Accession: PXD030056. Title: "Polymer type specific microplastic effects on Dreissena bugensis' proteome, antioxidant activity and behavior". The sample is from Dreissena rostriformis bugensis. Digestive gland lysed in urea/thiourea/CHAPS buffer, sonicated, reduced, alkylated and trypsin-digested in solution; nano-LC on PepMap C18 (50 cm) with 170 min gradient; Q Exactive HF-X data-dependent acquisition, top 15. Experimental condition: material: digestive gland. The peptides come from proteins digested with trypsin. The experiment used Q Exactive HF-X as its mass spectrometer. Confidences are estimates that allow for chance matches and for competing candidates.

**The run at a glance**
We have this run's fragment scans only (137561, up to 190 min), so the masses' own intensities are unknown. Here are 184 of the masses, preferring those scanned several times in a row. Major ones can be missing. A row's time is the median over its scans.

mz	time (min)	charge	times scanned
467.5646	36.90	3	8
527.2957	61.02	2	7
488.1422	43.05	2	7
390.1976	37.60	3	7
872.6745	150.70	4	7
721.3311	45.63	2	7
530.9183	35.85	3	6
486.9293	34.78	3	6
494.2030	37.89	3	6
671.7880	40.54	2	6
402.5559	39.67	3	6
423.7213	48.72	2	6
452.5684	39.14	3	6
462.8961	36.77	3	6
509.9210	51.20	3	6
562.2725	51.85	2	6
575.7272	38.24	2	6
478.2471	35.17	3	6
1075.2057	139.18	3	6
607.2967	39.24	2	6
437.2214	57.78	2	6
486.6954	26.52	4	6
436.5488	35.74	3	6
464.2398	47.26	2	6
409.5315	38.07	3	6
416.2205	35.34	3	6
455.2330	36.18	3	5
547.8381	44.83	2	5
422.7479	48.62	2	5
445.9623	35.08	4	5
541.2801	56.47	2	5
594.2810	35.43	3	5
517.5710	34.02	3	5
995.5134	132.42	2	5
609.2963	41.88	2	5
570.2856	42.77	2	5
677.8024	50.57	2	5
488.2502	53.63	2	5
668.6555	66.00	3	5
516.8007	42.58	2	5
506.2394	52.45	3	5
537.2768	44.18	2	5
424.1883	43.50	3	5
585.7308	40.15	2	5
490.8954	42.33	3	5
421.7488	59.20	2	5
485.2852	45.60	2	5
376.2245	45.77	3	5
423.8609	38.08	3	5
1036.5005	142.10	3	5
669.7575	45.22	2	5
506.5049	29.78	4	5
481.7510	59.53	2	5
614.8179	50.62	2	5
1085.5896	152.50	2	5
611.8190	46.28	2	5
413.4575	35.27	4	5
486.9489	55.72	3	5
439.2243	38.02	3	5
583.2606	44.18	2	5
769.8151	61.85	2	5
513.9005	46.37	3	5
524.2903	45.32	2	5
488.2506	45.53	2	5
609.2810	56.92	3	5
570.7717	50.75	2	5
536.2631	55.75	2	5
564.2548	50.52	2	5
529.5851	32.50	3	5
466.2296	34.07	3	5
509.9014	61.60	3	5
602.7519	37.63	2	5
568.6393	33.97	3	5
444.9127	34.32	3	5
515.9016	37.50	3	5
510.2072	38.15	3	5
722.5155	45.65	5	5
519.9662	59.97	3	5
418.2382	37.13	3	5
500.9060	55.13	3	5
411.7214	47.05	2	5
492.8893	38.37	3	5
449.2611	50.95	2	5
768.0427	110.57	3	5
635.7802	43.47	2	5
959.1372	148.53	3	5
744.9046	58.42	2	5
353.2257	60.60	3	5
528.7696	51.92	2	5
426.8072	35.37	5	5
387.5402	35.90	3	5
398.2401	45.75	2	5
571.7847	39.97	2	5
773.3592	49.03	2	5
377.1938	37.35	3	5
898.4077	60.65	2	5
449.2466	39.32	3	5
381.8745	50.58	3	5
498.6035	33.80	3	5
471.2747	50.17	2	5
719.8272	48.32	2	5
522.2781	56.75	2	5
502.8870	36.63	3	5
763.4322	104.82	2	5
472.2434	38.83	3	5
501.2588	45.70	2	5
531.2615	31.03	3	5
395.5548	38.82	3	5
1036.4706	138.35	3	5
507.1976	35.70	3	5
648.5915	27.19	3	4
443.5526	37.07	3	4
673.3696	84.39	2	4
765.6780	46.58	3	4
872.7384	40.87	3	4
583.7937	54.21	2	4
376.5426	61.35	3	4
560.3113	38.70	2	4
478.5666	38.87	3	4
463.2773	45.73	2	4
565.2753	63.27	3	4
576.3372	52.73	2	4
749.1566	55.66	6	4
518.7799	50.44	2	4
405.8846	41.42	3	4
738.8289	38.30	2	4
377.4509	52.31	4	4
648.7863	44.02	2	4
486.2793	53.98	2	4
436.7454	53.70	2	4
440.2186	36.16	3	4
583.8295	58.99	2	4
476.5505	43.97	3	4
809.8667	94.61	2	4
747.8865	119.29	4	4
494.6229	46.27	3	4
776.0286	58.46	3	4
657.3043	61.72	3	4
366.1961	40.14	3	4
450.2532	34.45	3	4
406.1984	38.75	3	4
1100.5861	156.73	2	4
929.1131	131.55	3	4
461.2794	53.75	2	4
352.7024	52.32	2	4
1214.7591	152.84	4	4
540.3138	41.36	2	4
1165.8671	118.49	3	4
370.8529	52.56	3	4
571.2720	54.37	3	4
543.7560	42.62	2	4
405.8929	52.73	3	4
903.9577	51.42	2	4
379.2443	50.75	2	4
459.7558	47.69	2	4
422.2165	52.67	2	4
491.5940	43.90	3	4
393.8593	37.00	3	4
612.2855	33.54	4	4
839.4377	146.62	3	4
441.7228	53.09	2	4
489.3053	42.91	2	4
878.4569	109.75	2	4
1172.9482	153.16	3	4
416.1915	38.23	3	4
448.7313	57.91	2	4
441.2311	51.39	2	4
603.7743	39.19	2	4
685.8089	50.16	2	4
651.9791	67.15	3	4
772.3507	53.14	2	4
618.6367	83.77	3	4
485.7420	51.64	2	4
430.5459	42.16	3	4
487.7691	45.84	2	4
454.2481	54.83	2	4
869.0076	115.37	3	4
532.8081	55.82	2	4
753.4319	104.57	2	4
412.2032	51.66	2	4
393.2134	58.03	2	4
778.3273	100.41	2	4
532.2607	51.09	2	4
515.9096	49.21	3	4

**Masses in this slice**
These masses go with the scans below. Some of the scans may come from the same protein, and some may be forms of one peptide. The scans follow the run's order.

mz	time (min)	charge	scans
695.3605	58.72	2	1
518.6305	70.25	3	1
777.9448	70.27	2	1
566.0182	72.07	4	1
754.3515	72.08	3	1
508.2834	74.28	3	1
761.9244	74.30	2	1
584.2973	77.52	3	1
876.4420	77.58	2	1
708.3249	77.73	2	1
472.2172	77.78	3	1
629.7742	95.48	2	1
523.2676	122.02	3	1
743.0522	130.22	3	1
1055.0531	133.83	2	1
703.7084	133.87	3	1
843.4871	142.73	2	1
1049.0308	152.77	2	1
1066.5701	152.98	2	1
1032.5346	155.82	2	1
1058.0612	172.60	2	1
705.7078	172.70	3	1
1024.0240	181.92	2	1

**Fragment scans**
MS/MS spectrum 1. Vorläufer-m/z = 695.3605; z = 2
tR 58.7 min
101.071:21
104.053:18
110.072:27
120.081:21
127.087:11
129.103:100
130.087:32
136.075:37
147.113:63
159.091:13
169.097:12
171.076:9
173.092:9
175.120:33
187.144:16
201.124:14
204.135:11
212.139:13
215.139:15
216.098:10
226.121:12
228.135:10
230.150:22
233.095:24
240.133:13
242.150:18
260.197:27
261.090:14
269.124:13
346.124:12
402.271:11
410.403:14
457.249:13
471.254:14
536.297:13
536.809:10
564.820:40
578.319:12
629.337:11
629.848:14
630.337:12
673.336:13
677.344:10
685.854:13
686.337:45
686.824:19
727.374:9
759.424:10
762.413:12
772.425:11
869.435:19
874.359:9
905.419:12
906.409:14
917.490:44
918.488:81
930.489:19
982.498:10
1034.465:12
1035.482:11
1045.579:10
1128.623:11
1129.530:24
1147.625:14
Peak assignments: 104.053 (imm(M)), 129.103 (y1-H2O+), 130.087 (y1-NH3+), 147.113 (y1+), 233.095 (a2+), 260.197 (y2+), 261.090 (b2+), 402.271 (y4+), 564.820 (y11++), 629.337 (y12++), 685.854 (precursor-H2O++), 686.337 (precursor-NH3++), 759.424 (y7+), 874.359 (b8+), 1128.623 (y11+)
Proposed peptides:
  MEGPSKEDIAAIK picked at isotope +1	confident

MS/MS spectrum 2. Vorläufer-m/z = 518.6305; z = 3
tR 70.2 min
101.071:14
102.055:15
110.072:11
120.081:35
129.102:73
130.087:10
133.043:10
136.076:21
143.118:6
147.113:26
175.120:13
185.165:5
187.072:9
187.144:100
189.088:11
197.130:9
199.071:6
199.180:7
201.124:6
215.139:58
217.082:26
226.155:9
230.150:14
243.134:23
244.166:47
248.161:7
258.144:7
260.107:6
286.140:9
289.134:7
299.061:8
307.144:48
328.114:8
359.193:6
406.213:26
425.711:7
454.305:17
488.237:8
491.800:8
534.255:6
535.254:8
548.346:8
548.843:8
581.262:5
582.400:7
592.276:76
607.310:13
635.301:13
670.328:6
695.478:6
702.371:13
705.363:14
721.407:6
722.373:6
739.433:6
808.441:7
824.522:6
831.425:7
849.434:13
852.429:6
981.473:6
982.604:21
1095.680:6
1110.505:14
Peak assignments: 102.055 (imm(E)), 129.102 (y1-H2O+), 130.087 (y1-NH3+), 147.113 (y1+), 215.139 (a2+), 226.155 (y2-H2O+), 243.134 (b2+), 244.166 (y2+), 454.305 (y4+), 491.800 (y9++), 548.346 (y10++), 548.843 (y10++ M+1), 582.400 (y5+), 695.478 (y6+), 824.522 (y7+), 982.604 (y9+), 1095.680 (y10+)
Proposed peptides:
  IESELGTEIKPIPK	confident

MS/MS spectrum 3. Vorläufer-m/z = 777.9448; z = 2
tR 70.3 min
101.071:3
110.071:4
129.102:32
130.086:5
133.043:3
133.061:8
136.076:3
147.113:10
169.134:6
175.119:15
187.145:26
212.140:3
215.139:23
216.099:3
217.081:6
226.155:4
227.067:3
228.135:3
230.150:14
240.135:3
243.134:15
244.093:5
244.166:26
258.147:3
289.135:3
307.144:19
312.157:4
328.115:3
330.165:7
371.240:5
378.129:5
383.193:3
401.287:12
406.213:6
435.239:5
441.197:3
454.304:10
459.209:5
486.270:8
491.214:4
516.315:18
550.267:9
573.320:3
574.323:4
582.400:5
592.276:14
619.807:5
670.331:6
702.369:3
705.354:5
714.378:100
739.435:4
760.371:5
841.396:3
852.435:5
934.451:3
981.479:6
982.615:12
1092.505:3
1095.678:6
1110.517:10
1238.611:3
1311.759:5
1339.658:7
Peak assignments: 129.102 (y1-H2O+), 130.086 (y1-NH3+), 147.113 (y1+), 215.139 (a2+), 226.155 (y2-H2O+), 243.134 (b2+), 244.166 (y2+), 312.157 (b3-H2O+), 330.165 (b3+), 441.197 (b4-H2O+), 454.304 (y4+), 459.209 (b4+), 582.400 (y5+), 841.396 (b8-H2O+), 1095.678 (y10+), 1311.759 (y12+)
Proposed peptides:
  IESELGTEIKPIPK picked at isotope +1	confident

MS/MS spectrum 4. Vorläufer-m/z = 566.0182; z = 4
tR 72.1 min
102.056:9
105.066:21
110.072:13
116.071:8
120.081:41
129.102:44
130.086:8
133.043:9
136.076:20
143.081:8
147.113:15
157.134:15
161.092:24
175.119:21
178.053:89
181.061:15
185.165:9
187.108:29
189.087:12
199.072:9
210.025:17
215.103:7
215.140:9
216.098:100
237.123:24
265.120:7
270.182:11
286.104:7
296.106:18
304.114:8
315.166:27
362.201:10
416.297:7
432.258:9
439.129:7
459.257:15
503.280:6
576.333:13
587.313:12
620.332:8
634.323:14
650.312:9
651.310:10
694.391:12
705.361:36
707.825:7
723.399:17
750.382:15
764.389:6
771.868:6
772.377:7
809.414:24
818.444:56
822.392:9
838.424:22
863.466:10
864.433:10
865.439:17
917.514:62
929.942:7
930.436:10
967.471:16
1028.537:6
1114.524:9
Peak assignments: 102.056 (imm(E)), 120.081 (imm(F)), 133.043 (imm(C(cam))), 161.092 (a2+), 175.119 (y1+), 189.087 (b2+), 286.104 (b3-H2O+), 304.114 (b3+), 362.201 (y5++), 416.297 (y3+), 576.333 (y4+), 707.825 (y11++), 723.399 (y5+), 771.868 (y12++), 822.392 (y13++), 838.424 (y6+), 929.942 (y15++), 930.436 (y15++ M+1), 967.471 (y7+), 1114.524 (y8+)
Proposed peptides:
  TSDVTNTKGNEFEDFC(cam)LKR	confident
Likely interfering peptide: SQVLAMNIEK (2+), giving 147.113 (y1+), 216.098 (b2+), 315.166 (b3+), 503.280 (y4+), 634.323 (y5+), 705.361 (y6+), 818.444 (y7+), 917.514 (y8+)

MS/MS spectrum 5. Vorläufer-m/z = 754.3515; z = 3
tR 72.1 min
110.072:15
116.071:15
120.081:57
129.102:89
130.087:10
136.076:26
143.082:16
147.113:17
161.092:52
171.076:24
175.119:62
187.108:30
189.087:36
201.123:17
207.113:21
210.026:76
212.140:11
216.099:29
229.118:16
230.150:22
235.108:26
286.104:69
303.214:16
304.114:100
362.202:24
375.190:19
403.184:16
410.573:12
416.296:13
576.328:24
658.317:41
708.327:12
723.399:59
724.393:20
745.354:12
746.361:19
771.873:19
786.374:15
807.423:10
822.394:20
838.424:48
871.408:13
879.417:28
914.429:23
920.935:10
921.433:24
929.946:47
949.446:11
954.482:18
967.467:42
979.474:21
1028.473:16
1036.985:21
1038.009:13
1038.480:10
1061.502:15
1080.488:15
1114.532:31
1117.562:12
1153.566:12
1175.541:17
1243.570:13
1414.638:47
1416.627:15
Same neutral mass as scan 4, in a different charge state and at about the same time. Shared peaks include scan 4's y5+, y5++, y6+, y7+, y8+, y12++, y13++ and y15++.
Peak assignments: 120.081 (imm(F)), 161.092 (a2+), 171.076 (b2-H2O+), 175.119 (y1+), 189.087 (b2+), 201.123 (VT internal), 212.140 (TK-H2O internal), 216.099 (TN internal), 230.150 (TK internal), 286.104 (b3-H2O+), 303.214 (y2+), 304.114 (b3+), 362.202 (y5++), 403.184 (b4+), 416.296 (y3+), 576.328 (y4+), 723.399 (y5+), 771.873 (y12++), 822.394 (y13++), 838.424 (y6+), 879.417 (y14++), 920.935 (y15-H2O++), 921.433 (y15-NH3++), 929.946 (y15++), 949.446 (y7-H2O+), 967.467 (y7+), 979.474 (y16++), 1028.473 (y17-NH3++), 1036.985 (y17++), 1114.532 (y8+), 1243.570 (y9+), 1414.638 (y11+)
Proposed peptides:
  TSDVTNTKGNEFEDFC(cam)LKR	confident

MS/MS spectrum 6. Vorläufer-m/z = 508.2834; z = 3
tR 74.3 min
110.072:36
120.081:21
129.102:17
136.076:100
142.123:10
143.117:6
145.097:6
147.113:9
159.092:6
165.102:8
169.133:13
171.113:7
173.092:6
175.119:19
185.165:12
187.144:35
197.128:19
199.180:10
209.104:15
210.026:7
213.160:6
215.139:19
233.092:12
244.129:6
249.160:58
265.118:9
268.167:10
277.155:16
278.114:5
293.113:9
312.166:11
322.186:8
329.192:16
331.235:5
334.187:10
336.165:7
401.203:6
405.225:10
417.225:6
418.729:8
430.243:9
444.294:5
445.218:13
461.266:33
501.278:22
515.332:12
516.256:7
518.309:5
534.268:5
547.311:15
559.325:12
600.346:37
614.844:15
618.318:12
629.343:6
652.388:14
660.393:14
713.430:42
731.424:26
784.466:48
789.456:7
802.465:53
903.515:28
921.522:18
Peak assignments: 110.072 (imm(H)), 136.076 (imm(Y)), 143.117 (VA-CO internal), 145.097 (AT-CO internal), 165.102 (y3++), 169.133 (PV-CO internal), 171.113 (VA internal), 173.092 (AT internal), 175.119 (y1+), 185.165 (IV-CO internal), 197.128 (PV internal), 209.104 (HA internal), 213.160 (IV internal), 249.160 (a2+), 265.118 (YE-CO internal), 277.155 (b2+), 293.113 (YE internal), 312.166 (y3-NH3+), 322.186 (HAI internal), 329.192 (y3+), 334.187 (PVH internal), 405.225 (PVHA internal), 430.243 (y4+), 461.266 (y9++), 501.278 (y5+), 518.309 (PVHAI internal), 547.311 (b10++), 559.325 (y11++), 600.346 (y6+), 614.844 (y12-H2O++), 713.430 (y7+), 784.466 (y8+), 903.515 (y9-H2O+), 921.522 (y9+)
Proposed peptides:
  LYEPVHAIVATPGR	confident
Likely interfering peptide: ITAALSEALK (2+), giving 147.113 (y1+), 215.139 (b2+), 331.235 (y3+), 660.393 (y6+), 731.424 (y7+), 802.465 (y8+)

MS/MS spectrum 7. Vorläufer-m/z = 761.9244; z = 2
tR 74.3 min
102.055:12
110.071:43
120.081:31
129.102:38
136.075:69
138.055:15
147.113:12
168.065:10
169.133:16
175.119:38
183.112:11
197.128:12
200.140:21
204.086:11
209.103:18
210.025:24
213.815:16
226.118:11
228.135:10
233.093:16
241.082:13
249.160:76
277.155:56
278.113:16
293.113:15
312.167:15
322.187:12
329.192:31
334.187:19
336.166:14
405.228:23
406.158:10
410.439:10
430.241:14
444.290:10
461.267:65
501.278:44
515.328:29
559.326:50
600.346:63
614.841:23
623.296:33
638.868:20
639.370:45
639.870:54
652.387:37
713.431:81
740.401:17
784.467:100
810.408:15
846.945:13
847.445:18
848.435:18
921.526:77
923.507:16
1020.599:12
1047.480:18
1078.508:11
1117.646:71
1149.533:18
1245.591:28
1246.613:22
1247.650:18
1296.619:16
Same neutral mass as scan 6, in a different charge state and at about the same time. The peaks in common include that scan's y4+, y5+, y6+, y7+, y8+, y9+, y9++ and y11++.
Peak assignments: 102.055 (imm(E)), 110.071 (imm(H)), 136.075 (imm(Y)), 169.133 (PV-CO internal), 175.119 (y1+), 197.128 (PV internal), 209.103 (HA internal), 249.160 (a2+), 277.155 (b2+), 293.113 (YE internal), 312.167 (y3-NH3+), 322.187 (HAI internal), 329.192 (y3+), 334.187 (PVH internal), 405.228 (PVHA internal), 430.241 (y4+), 461.267 (y9++), 501.278 (y5+), 559.326 (y11++), 600.346 (y6+), 614.841 (y12-H2O++), 713.431 (y7+), 784.467 (y8+), 810.408 (b7+), 921.526 (y9+), 923.507 (b8+), 1020.599 (y10+), 1117.646 (y11+)
Proposed peptides:
  LYEPVHAIVATPGR	confident

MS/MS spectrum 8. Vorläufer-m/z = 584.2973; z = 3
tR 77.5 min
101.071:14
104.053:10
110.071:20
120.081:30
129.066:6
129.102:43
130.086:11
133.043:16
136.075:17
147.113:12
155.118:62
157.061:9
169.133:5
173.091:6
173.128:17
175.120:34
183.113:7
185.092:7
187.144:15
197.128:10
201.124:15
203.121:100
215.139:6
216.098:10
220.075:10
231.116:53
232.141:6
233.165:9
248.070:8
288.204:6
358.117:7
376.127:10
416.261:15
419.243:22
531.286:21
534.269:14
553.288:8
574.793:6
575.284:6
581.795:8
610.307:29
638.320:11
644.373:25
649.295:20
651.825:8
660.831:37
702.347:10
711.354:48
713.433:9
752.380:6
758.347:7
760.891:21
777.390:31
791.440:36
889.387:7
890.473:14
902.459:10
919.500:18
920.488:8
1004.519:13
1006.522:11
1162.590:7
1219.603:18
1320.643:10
Peak assignments: 104.053 (imm(M)), 173.128 (VT-CO internal), 175.120 (y1+), 183.113 (VT-H2O internal), 201.124 (VT internal), 203.121 (a2+), 216.098 (TN internal), 231.116 (b2+), 419.243 (y3+), 534.269 (y4+), 553.288 (y9++), 581.795 (y10++), 610.307 (y11++), 649.295 (y5+), 651.825 (y12-H2O++), 660.831 (y12++), 702.347 (y13-H2O++), 711.354 (y13++), 752.380 (y14-NH3++), 760.891 (y14++), 777.390 (y6+), 890.473 (y7+), 1004.519 (y8+), 1162.590 (y10+), 1219.603 (y11+), 1320.643 (y12+)
Proposed peptides:
  VMVTTGGTNLKDDIMR	confident

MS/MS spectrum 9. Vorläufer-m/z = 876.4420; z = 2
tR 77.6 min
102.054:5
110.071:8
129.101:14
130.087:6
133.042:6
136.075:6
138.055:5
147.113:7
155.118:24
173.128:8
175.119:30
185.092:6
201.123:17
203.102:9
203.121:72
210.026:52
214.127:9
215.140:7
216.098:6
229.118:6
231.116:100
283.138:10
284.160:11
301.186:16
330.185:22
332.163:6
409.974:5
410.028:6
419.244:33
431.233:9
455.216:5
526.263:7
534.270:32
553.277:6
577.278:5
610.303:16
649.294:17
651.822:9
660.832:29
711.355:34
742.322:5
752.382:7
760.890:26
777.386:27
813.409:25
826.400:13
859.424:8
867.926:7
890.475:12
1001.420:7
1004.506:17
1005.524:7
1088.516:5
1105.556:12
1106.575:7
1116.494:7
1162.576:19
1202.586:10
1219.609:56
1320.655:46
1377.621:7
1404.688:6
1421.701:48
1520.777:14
Peak assignments: 173.128 (VT-CO internal), 175.119 (y1+), 185.092 (TT-H2O internal), 201.123 (VT internal), 203.102 (TT internal), 203.121 (a2+), 216.098 (TN internal), 229.118 (DI internal), 231.116 (b2+), 330.185 (b3+), 332.163 (MVT internal), 419.244 (y3+), 431.233 (b4+), 534.270 (y4+), 610.303 (y11++), 649.294 (y5+), 651.822 (y12-H2O++), 660.832 (y12++), 711.355 (y13++), 752.382 (y14-NH3++), 760.890 (y14++), 777.386 (y6+), 826.400 (y15++), 890.475 (y7+), 1004.506 (y8+), 1105.556 (y9+), 1162.576 (y10+), 1202.586 (y11-NH3+), 1219.609 (y11+), 1320.655 (y12+), 1404.688 (y13-NH3+), 1421.701 (y13+), 1520.777 (y14+)
Proposed peptides:
  VMVTTGGTNLKDDIMR picked at isotope +1	confident

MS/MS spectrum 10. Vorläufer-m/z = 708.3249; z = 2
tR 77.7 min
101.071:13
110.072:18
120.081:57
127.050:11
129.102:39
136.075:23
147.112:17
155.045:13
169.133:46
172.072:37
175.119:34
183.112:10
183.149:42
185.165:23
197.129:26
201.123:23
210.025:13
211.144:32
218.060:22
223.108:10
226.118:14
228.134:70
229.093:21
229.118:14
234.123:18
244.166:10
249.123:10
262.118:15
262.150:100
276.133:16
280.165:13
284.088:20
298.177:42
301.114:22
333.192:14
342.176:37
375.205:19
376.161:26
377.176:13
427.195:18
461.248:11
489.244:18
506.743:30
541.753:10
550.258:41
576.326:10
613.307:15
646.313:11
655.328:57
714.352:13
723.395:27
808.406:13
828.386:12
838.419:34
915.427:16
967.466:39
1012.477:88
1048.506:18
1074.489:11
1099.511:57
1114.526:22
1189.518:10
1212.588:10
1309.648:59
Peak assignments: 120.081 (imm(F)), 155.045 (b2-NH3+), 172.072 (b2+), 175.119 (y1+), 284.088 (b3-NH3+), 301.114 (b3+), 576.326 (y4+), 723.395 (y5+), 838.419 (y6+), 967.466 (y7+), 1114.526 (y8+)
Proposed peptides:
  GNEFEDFC(cam)LKR picked at isotope +1	confident

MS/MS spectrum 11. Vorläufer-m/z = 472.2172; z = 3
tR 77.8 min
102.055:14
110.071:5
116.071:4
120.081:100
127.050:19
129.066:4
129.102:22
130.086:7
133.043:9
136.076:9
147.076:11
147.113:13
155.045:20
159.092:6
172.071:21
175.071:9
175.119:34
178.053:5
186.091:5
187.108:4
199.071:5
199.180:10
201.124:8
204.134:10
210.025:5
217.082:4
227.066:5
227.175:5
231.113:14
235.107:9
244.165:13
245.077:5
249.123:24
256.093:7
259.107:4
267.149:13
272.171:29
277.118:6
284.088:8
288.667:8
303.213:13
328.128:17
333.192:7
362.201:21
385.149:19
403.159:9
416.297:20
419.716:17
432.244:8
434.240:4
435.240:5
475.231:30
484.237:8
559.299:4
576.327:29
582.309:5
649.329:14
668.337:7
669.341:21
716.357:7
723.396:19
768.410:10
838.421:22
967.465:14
Compared with scan 5, the neutral mass is about 846.40 Da lighter. Shared peaks include that scan's y1+, y2+, y3+, y4+, y5+, y5++, y6+ and y7+.
Peak assignments: 102.055 (imm(E)), 120.081 (imm(F)), 133.043 (imm(C(cam))), 155.045 (b2-NH3+), 172.071 (b2+), 175.119 (y1+), 217.082 (ED-CO internal), 227.066 (ED-H2O internal), 245.077 (ED internal), 249.123 (EF-CO internal), 259.107 (EF-H2O internal), 277.118 (EF internal), 284.088 (b3-NH3+), 288.667 (y4++), 303.213 (y2+), 362.201 (y5++), 416.297 (y3+), 419.716 (y6++), 475.231 (y7-H2O++), 484.237 (y7++), 559.299 (y4-NH3+), 576.327 (y4+), 723.396 (y5+), 838.421 (y6+), 967.465 (y7+)
Proposed peptides:
  GNEFEDFC(cam)LKR	confident

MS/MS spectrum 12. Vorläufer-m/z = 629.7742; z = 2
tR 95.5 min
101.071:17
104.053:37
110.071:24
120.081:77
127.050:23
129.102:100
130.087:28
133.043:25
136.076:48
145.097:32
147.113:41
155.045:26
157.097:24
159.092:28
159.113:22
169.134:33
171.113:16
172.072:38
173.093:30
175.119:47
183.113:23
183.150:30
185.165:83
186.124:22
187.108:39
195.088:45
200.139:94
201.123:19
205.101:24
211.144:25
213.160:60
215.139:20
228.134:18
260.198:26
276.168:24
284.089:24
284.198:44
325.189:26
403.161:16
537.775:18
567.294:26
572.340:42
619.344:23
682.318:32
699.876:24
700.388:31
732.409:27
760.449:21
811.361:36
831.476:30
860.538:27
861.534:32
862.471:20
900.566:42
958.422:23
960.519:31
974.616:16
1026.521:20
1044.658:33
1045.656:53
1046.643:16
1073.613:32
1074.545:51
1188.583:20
Relative to scan 11, the neutral mass is about 156.10 Da lighter. Recurring here: that scan's b2+. Moved by the same mass: that scan's y2+ to 147.113 (y1+ here), y3+ to 260.198 (y2+ here), y5+ to 567.294 (y4+ here), y6+ to 682.318 (y5+ here), y7+ to 811.361 (y6+ here).
Peak assignments: 120.081 (imm(F)), 129.102 (y1-H2O+), 130.087 (y1-NH3+), 133.043 (imm(C(cam))), 147.113 (y1+), 155.045 (b2-NH3+), 172.072 (b2+), 260.198 (y2+), 284.089 (b3-NH3+), 567.294 (y4+), 682.318 (y5+), 811.361 (y6+), 958.422 (y7+)
Proposed peptides:
  GNEFEDFC(cam)LK	confident

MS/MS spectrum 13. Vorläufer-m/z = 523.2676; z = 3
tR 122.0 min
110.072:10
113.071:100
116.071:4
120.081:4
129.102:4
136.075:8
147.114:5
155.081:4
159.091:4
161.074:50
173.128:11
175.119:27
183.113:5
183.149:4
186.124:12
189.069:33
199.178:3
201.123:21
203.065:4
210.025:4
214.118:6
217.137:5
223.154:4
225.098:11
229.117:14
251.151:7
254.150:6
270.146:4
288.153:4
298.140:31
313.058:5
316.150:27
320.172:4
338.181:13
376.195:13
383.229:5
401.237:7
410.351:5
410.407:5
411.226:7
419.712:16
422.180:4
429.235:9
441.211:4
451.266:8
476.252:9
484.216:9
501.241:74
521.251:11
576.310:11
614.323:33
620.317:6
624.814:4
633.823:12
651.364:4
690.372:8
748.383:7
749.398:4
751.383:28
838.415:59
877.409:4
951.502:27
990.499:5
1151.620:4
Peak assignments: 110.072 (imm(H)), 161.074 (a2+), 173.128 (SI-CO internal), 175.119 (y1+), 183.113 (SI-H2O internal), 189.069 (b2+), 201.123 (SI internal), 203.065 (DS internal), 223.154 (HL-CO internal), 225.098 (SH internal), 229.117 (LD internal), 251.151 (HL internal), 298.140 (LDS-H2O internal), 316.150 (LDS internal), 320.172 (ISH-H2O internal), 338.181 (ISH internal), 376.195 (y6++), 401.237 (SIIS internal), 419.712 (y7++), 429.235 (LDSI internal), 451.266 (IISH internal), 476.252 (y8++), 484.216 (y4-NH3+), 501.241 (y4+), 576.310 (y10++), 614.323 (y5+), 624.814 (y11-H2O++), 633.823 (y11++), 690.372 (y12++), 751.383 (y6+), 838.415 (y7+), 951.502 (y8+), 1151.620 (y10+)
Proposed peptides:
  GMLDSIISHLPNDR	confident

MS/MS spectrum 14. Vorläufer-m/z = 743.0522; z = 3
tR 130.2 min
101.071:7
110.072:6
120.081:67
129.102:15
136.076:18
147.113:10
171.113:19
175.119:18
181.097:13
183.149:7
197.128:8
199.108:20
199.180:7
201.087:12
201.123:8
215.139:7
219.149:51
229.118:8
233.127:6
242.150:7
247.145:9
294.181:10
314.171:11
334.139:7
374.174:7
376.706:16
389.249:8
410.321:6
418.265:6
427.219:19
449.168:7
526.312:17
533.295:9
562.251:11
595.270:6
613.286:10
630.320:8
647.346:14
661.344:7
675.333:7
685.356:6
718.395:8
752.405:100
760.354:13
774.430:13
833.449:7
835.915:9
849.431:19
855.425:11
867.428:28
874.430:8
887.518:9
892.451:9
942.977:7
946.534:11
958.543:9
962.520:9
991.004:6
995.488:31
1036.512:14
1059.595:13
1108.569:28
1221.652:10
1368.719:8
Peak assignments: 101.071 (imm(Q)), 129.102 (y1-H2O+), 136.076 (imm(Y)), 147.113 (y1+), 630.320 (b5-NH3+), 647.346 (b5+), 718.395 (y6+), 849.431 (y7+), 962.520 (y8+), 1036.512 (b8+)
Proposed peptides:
  KYLQNPYEIN(deam)LMDELTLK picked at isotope +1	likely
  KYLQNPYEINLMDELTLK picked at isotope +2	unlikely
Either deamidation, or the instrument picked a heavier isotope.

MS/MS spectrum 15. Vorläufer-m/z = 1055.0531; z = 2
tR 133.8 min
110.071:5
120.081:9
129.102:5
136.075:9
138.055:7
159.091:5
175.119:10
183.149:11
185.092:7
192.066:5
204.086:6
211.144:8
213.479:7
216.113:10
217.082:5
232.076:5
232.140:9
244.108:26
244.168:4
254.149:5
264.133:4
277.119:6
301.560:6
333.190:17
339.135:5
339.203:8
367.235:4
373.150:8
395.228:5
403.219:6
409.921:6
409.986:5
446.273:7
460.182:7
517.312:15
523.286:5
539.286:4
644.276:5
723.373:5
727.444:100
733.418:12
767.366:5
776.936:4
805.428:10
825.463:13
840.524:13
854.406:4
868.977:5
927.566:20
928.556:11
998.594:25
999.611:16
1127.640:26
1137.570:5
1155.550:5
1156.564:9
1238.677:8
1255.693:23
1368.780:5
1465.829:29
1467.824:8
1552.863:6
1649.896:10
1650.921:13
Peak assignments: 159.091 (imm(W)), 175.119 (y1+), 183.149 (PI-CO internal), 185.092 (SP internal), 211.144 (PI internal), 216.113 (a2+), 217.082 (ES internal), 232.140 (y2+), 244.108 (b2+), 333.190 (y3+), 339.203 (PIQ internal), 373.150 (b3+), 395.228 (PSPI internal), 446.273 (y4+), 460.182 (b4+), 517.312 (y5+), 523.286 (PSPIQ internal), 644.276 (b6+), 727.444 (y7+), 733.418 (y14++), 776.936 (y15++), 825.463 (y16++), 840.524 (y8+), 854.406 (b8+), 868.977 (y17++), 927.566 (y9+), 998.594 (y10+), 1127.640 (y11+), 1238.677 (y12-NH3+), 1255.693 (y12+), 1368.780 (y13+), 1465.829 (y14+), 1552.863 (y15+), 1649.896 (y16+)
Proposed peptides:
  GWESPSPIQEASIPIALTGR	confident

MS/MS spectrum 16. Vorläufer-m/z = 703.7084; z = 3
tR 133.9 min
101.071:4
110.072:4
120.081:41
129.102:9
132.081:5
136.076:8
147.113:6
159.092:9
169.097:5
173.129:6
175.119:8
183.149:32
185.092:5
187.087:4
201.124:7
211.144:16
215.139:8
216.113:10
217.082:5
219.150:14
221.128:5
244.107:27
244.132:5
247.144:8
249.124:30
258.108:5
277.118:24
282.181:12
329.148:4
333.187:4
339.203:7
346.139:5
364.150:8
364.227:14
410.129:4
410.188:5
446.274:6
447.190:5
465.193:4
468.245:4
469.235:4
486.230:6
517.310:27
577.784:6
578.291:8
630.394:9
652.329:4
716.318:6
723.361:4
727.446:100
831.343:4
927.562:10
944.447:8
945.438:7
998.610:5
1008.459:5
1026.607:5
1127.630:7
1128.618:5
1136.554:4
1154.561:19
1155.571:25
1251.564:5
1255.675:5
Same neutral mass as scan 15, at another charge and at about the same time. The peaks in common include scan 15's b2+, y1+, y3+, y4+, y5+, y7+ and y9+.
Peak assignments: 101.071 (imm(Q)), 159.092 (imm(W)), 175.119 (y1+), 216.113 (a2+), 244.107 (b2+), 282.181 (PIA internal), 329.148 (QEA internal), 333.187 (y3+), 339.203 (PIQ internal), 364.227 (y7++), 446.274 (y4+), 468.245 (PIQE internal), 517.310 (y5+), 630.394 (y6+), 652.329 (PSPIQE internal), 727.446 (y7+), 927.562 (y9+), 1251.564 (b12-H2O+)
Proposed peptides:
  GWESPSPIQEASIPIALTGR	probable

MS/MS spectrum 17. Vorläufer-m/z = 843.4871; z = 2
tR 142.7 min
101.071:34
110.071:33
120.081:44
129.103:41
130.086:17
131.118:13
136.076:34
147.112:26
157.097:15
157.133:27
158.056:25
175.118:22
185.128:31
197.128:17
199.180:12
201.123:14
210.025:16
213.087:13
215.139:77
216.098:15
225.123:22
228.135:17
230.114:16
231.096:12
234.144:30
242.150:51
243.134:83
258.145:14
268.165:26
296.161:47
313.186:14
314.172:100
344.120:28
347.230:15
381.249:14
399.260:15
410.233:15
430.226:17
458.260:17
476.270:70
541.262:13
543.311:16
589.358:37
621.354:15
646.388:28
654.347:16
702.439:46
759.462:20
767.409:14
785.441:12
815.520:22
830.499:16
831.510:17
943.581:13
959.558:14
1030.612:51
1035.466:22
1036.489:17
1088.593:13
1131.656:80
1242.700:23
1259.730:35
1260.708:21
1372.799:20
Peak assignments: 101.071 (imm(Q)), 129.103 (y1-H2O+), 130.086 (y1-NH3+), 147.112 (y1+), 157.133 (LA-CO internal), 185.128 (LA internal), 201.123 (LS internal), 215.139 (a2+), 216.098 (SQ internal), 225.123 (b2-H2O+), 230.114 (QT internal), 234.144 (y2+), 242.150 (LQ internal), 243.134 (b2+), 296.161 (b3-H2O+), 313.186 (ALQ internal), 314.172 (b3+), 347.230 (y3+), 399.260 (y7-H2O++), 430.226 (LQTS internal), 458.260 (y4-H2O+), 476.270 (y4+), 589.358 (y5+), 621.354 (y11-H2O++), 702.439 (y6+), 815.520 (y7+), 943.581 (y8+), 1030.612 (y9+), 1131.656 (y10+), 1242.700 (y11-NH3+), 1259.730 (y11+), 1372.799 (y12+)
Proposed peptides:
  ELALQTSQILIELSK	confident

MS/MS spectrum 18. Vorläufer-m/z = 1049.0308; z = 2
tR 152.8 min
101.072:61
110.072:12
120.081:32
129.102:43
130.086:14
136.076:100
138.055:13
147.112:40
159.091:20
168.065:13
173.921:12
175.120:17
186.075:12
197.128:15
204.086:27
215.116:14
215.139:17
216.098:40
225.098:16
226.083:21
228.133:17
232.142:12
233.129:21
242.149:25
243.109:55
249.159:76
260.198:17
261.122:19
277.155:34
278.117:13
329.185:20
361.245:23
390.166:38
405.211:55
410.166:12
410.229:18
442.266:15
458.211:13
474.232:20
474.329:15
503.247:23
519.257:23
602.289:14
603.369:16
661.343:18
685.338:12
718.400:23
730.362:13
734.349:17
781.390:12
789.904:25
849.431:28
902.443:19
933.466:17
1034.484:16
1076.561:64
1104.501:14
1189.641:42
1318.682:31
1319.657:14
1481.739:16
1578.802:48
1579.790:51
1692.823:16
Peak assignments: 101.072 (imm(Q)), 129.102 (y1-H2O+), 130.086 (y1-NH3+), 136.076 (imm(Y)), 147.112 (y1+), 197.128 (LT-H2O internal), 215.139 (LT internal), 228.133 (IN internal), 233.129 (PY-CO internal), 242.149 (LQ internal), 243.109 (QN internal), 249.159 (a2+), 260.198 (y2+), 261.122 (PY internal), 277.155 (b2+), 361.245 (y3+), 390.166 (PYE internal), 405.211 (b3+), 474.329 (y4+), 503.247 (PYEI internal), 519.257 (b4+), 603.369 (y5+), 718.400 (y6+), 781.390 (y13-NH3++), 789.904 (y13++), 849.431 (y7+), 902.443 (y15-NH3++), 1076.561 (y9+), 1189.641 (y10+), 1318.682 (y11+), 1481.739 (y12+), 1578.802 (y13+), 1692.823 (y14+)
Proposed peptides:
  YLQNPYEINLMDELTLK	confident

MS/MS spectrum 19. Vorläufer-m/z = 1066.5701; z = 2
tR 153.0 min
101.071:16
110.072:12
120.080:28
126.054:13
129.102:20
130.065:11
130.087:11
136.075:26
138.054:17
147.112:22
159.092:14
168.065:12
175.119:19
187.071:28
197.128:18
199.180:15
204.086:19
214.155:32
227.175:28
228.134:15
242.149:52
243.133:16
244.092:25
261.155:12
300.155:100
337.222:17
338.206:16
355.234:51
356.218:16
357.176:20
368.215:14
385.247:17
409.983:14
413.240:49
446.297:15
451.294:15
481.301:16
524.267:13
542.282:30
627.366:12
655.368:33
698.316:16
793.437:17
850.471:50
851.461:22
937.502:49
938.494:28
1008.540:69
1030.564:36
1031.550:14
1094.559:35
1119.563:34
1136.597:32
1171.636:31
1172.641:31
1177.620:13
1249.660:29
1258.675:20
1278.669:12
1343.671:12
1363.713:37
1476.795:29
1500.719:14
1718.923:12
Peak assignments: 101.071 (a1+), 120.080 (imm(F)), 129.102 (y1-H2O+), 130.087 (y1-NH3+), 136.075 (imm(Y)), 147.112 (y1+), 214.155 (a2+), 242.149 (b2+), 337.222 (b3-H2O+), 338.206 (b3-NH3+), 355.234 (b3+), 357.176 (VEQ internal), 451.294 (b4-NH3+), 698.316 (y5+), 1094.559 (y9+), 1177.620 (y10-CH4SO+), 1278.669 (y11-CH4SO+)
Proposed peptides:
  QILLYSATFPLSVEQFM(ox)K picked at isotope +1	likely

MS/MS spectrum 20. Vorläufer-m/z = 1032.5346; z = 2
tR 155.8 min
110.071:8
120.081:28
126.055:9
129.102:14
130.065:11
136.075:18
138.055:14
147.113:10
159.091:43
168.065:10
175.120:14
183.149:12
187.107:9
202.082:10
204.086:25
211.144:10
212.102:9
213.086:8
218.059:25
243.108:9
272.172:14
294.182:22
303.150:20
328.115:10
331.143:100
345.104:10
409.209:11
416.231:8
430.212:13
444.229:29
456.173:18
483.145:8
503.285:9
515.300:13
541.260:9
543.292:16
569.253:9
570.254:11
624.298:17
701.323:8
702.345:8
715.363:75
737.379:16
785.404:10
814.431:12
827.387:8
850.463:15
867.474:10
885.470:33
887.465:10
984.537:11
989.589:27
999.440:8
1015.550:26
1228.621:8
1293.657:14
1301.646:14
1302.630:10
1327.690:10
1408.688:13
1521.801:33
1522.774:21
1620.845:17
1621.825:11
Peak assignments: 120.081 (imm(F)), 129.102 (y1-H2O+), 147.113 (y1+), 218.059 (b2+), 294.182 (y2+), 303.150 (a3+), 331.143 (b3+), 409.209 (y3+), 416.231 (a4+), 444.229 (b4+), 515.300 (a5+), 543.292 (b5+), 624.298 (y5+), 737.379 (y6+), 850.463 (y7+), 867.474 (y15++), 1293.657 (y11+), 1327.690 (b12+), 1408.688 (y12+), 1521.801 (y13+), 1620.845 (y14+)
Proposed peptides:
  C(cam)GILVLDEADKLLSQDFK	confident

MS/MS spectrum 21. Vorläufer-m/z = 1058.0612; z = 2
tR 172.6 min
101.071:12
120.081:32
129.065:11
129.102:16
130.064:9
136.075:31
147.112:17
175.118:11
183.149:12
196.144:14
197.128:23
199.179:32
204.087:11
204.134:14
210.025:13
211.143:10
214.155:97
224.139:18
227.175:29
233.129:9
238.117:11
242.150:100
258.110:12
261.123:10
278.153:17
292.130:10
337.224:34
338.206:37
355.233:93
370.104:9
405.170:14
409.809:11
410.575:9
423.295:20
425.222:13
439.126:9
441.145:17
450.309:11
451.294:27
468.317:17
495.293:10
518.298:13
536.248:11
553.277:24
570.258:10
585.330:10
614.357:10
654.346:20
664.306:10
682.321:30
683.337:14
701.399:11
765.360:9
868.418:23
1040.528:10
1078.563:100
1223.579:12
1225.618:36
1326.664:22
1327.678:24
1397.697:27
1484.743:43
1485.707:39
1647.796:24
Peak assignments: 101.071 (a1+), 120.081 (imm(F)), 129.102 (y1-H2O+), 136.075 (imm(Y)), 147.112 (y1+), 183.149 (PL-CO internal), 199.179 (IL-CO internal), 211.143 (PL internal), 214.155 (a2+), 224.139 (b2-H2O+), 227.175 (IL internal), 242.150 (b2+), 258.110 (EQ internal), 261.123 (y2-NH3+), 278.153 (y2+), 337.224 (b3-H2O+), 338.206 (b3-NH3+), 355.233 (b3+), 425.222 (y3+), 450.309 (b4-H2O+), 451.294 (b4-NH3+), 468.317 (b4+), 536.248 (y4-NH3+), 553.277 (y4+), 614.357 (b5-NH3+), 654.346 (PLSVEQ internal), 664.306 (y5-H2O+), 682.321 (y5+), 868.418 (y7+), 1078.563 (y9+), 1225.618 (y10+), 1326.664 (y11+), 1327.678 (y11+ M+1), 1397.697 (y12+), 1484.743 (y13+), 1647.796 (y14+)
Proposed peptides:
  QILLYSATFPLSVEQFMK	confident

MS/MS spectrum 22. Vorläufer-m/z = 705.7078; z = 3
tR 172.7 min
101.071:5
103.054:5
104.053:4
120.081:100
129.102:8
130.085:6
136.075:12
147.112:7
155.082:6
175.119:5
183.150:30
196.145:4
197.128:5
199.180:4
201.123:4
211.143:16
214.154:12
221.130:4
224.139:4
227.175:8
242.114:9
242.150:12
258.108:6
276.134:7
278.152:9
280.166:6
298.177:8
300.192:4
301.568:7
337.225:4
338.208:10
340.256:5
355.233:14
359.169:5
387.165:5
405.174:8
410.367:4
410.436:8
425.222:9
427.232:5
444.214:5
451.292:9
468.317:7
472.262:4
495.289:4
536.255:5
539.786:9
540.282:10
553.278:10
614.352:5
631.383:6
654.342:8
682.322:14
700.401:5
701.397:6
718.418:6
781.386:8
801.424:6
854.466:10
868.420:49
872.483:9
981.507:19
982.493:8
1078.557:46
Same neutral mass as scan 21, in a different charge state and at about the same time. The peaks in common include scan 21's b4+, y1+, y2+, y3+, y4+, y5+, y7+ and y9+.
Peak assignments: 101.071 (a1+), 104.053 (imm(M)), 120.081 (imm(F)), 129.102 (y1-H2O+), 130.085 (y1-NH3+), 136.075 (imm(Y)), 147.112 (y1+), 183.150 (PL-CO internal), 199.180 (IL-CO internal), 201.123 (LS internal), 211.143 (PL internal), 214.154 (a2+), 224.139 (b2-H2O+), 227.175 (IL internal), 242.150 (b2+), 258.108 (EQ internal), 276.134 (QF internal), 278.152 (y2+), 280.166 (PLS-H2O internal), 298.177 (PLS internal), 300.192 (LSV internal), 337.225 (b3-H2O+), 338.208 (b3-NH3+), 340.256 (ILL internal), 355.233 (b3+), 387.165 (EQF-H2O internal), 405.174 (EQF internal), 425.222 (y3+), 451.292 (b4-NH3+), 468.317 (b4+), 536.255 (y4-NH3+), 539.786 (y9++), 540.282 (y9++ M+1), 553.278 (y4+), 614.352 (b5-NH3+), 631.383 (b5+), 654.342 (PLSVEQ internal), 682.322 (y5+), 700.401 (b6-H2O+), 718.418 (b6+), 781.386 (y6+), 868.420 (y7+), 872.483 (b8-H2O+), 981.507 (y8+), 1078.557 (y9+)
Proposed peptides:
  QILLYSATFPLSVEQFMK	confident

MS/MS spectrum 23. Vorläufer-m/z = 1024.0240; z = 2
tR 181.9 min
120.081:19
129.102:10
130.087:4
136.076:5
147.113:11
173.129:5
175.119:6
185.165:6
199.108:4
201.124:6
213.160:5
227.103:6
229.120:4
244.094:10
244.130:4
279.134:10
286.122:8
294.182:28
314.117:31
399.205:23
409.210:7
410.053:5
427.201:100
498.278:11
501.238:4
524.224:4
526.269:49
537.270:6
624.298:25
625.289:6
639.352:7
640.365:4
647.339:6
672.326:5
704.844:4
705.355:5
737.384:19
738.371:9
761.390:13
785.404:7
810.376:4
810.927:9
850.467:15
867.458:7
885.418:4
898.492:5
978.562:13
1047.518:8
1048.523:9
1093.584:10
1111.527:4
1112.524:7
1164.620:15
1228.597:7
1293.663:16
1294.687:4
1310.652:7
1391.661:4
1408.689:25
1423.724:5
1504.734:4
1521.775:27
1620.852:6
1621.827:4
Relative to scan 20, this peptide measures about 17.02 Da lighter. Recurring here: scan 20's y5+, y6+, y7+, y11+, y12+, y13+, y14+ and y15++. Shifted by that mass: scan 20's b3+ to 314.117, b4+ to 427.201, b5+ to 526.269, b12+ to 1310.652.
Peak assignments: 120.081 (imm(F)), 129.102 (y1-H2O+), 130.087 (y1-NH3+), 147.113 (y1+), 173.129 (LS-CO internal), 185.165 (LV-CO internal), 201.124 (LS internal), 213.160 (LV internal), 229.120 (LD internal), 244.094 (QD internal), 244.130 (DK internal), 286.122 (a3+), 294.182 (y2+), 314.117 (b3+), 399.205 (a4+), 409.210 (y3+), 427.201 (b4+), 526.269 (b5+), 537.270 (y4+), 624.298 (y5+), 639.352 (b6+), 647.339 (y11++), 704.844 (y12++), 737.384 (y6+), 761.390 (y13++), 810.927 (y14++), 850.467 (y7+), 867.458 (y15++), 978.562 (y8+), 1093.584 (y9+), 1164.620 (y10+), 1293.663 (y11+), 1310.652 (b12+), 1391.661 (y12-NH3+), 1408.689 (y12+), 1423.724 (b13+), 1504.734 (y13-NH3+), 1521.775 (y13+), 1620.852 (y14+), 1621.827 (b15-NH3+)
Proposed peptides:
  C(pyrocam)GILVLDEADKLLSQDFK	likely

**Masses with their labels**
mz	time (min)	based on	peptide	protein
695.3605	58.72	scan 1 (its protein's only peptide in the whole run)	MEGPSKEDIAAIK picked at isotope +1	U2A'/phosphoprotein 32 family A C-terminal domain-containing protein (A0A9D4BGF6) (rests on one peptide)
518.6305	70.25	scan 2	IESELGTEIKPIPK	RNA helicase (A0A9D4J6E5)
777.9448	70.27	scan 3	IESELGTEIKPIPK picked at isotope +1	RNA helicase (A0A9D4J6E5)
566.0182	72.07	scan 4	TSDVTNTKGNEFEDFC(cam)LKR	RNA helicase (A0A9D4J6E5)
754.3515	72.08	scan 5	TSDVTNTKGNEFEDFC(cam)LKR	RNA helicase (A0A9D4J6E5)
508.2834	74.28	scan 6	LYEPVHAIVATPGR	RNA helicase (A0A9D4J6E5)
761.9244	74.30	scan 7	LYEPVHAIVATPGR	RNA helicase (A0A9D4J6E5)
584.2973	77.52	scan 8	VMVTTGGTNLKDDIMR	RNA helicase (A0A9D4J6E5)
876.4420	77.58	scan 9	VMVTTGGTNLKDDIMR picked at isotope +1	RNA helicase (A0A9D4J6E5)
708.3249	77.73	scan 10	GNEFEDFC(cam)LKR picked at isotope +1	RNA helicase (A0A9D4J6E5)
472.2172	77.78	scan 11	GNEFEDFC(cam)LKR	RNA helicase (A0A9D4J6E5)
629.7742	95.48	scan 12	GNEFEDFC(cam)LK	RNA helicase (A0A9D4J6E5)
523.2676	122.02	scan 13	GMLDSIISHLPNDR	RNA helicase (A0A9D4J6E5)
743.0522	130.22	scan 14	KYLQNPYEIN(deam)LMDELTLK picked at isotope +1 (uncertain)	RNA helicase (A0A9D4J6E5)
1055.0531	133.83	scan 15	GWESPSPIQEASIPIALTGR	RNA helicase (A0A9D4J6E5)
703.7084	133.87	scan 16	GWESPSPIQEASIPIALTGR	RNA helicase (A0A9D4J6E5)
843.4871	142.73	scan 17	ELALQTSQILIELSK	RNA helicase (A0A9D4J6E5)
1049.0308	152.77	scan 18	YLQNPYEINLMDELTLK	RNA helicase (A0A9D4J6E5)
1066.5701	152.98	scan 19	QILLYSATFPLSVEQFM(ox)K picked at isotope +1 (uncertain)	RNA helicase (A0A9D4J6E5), if the peptide is right
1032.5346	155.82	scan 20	C(cam)GILVLDEADKLLSQDFK	RNA helicase (A0A9D4J6E5)
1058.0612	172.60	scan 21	QILLYSATFPLSVEQFMK	RNA helicase (A0A9D4J6E5)
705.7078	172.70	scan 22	QILLYSATFPLSVEQFMK	RNA helicase (A0A9D4J6E5)
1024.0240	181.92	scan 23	C(pyrocam)GILVLDEADKLLSQDFK (uncertain)	RNA helicase (A0A9D4J6E5), if the peptide is right

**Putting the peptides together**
- Scans 2, 3, 4, 5, 6, 7, 8, 9, 10, 11, 12, 13, 14, 15, 16, 17, 18, 20, 21 and 22: 13 peptides of RNA helicase (DPMN_150876, A0A9D4J6E5, Dreissena polymorpha). These scans cover residues 43-61, 71-90, 131-145, 151-180, 195-262 and 404-417 of its 446 residues. Scans 19 and 23 may belong here too.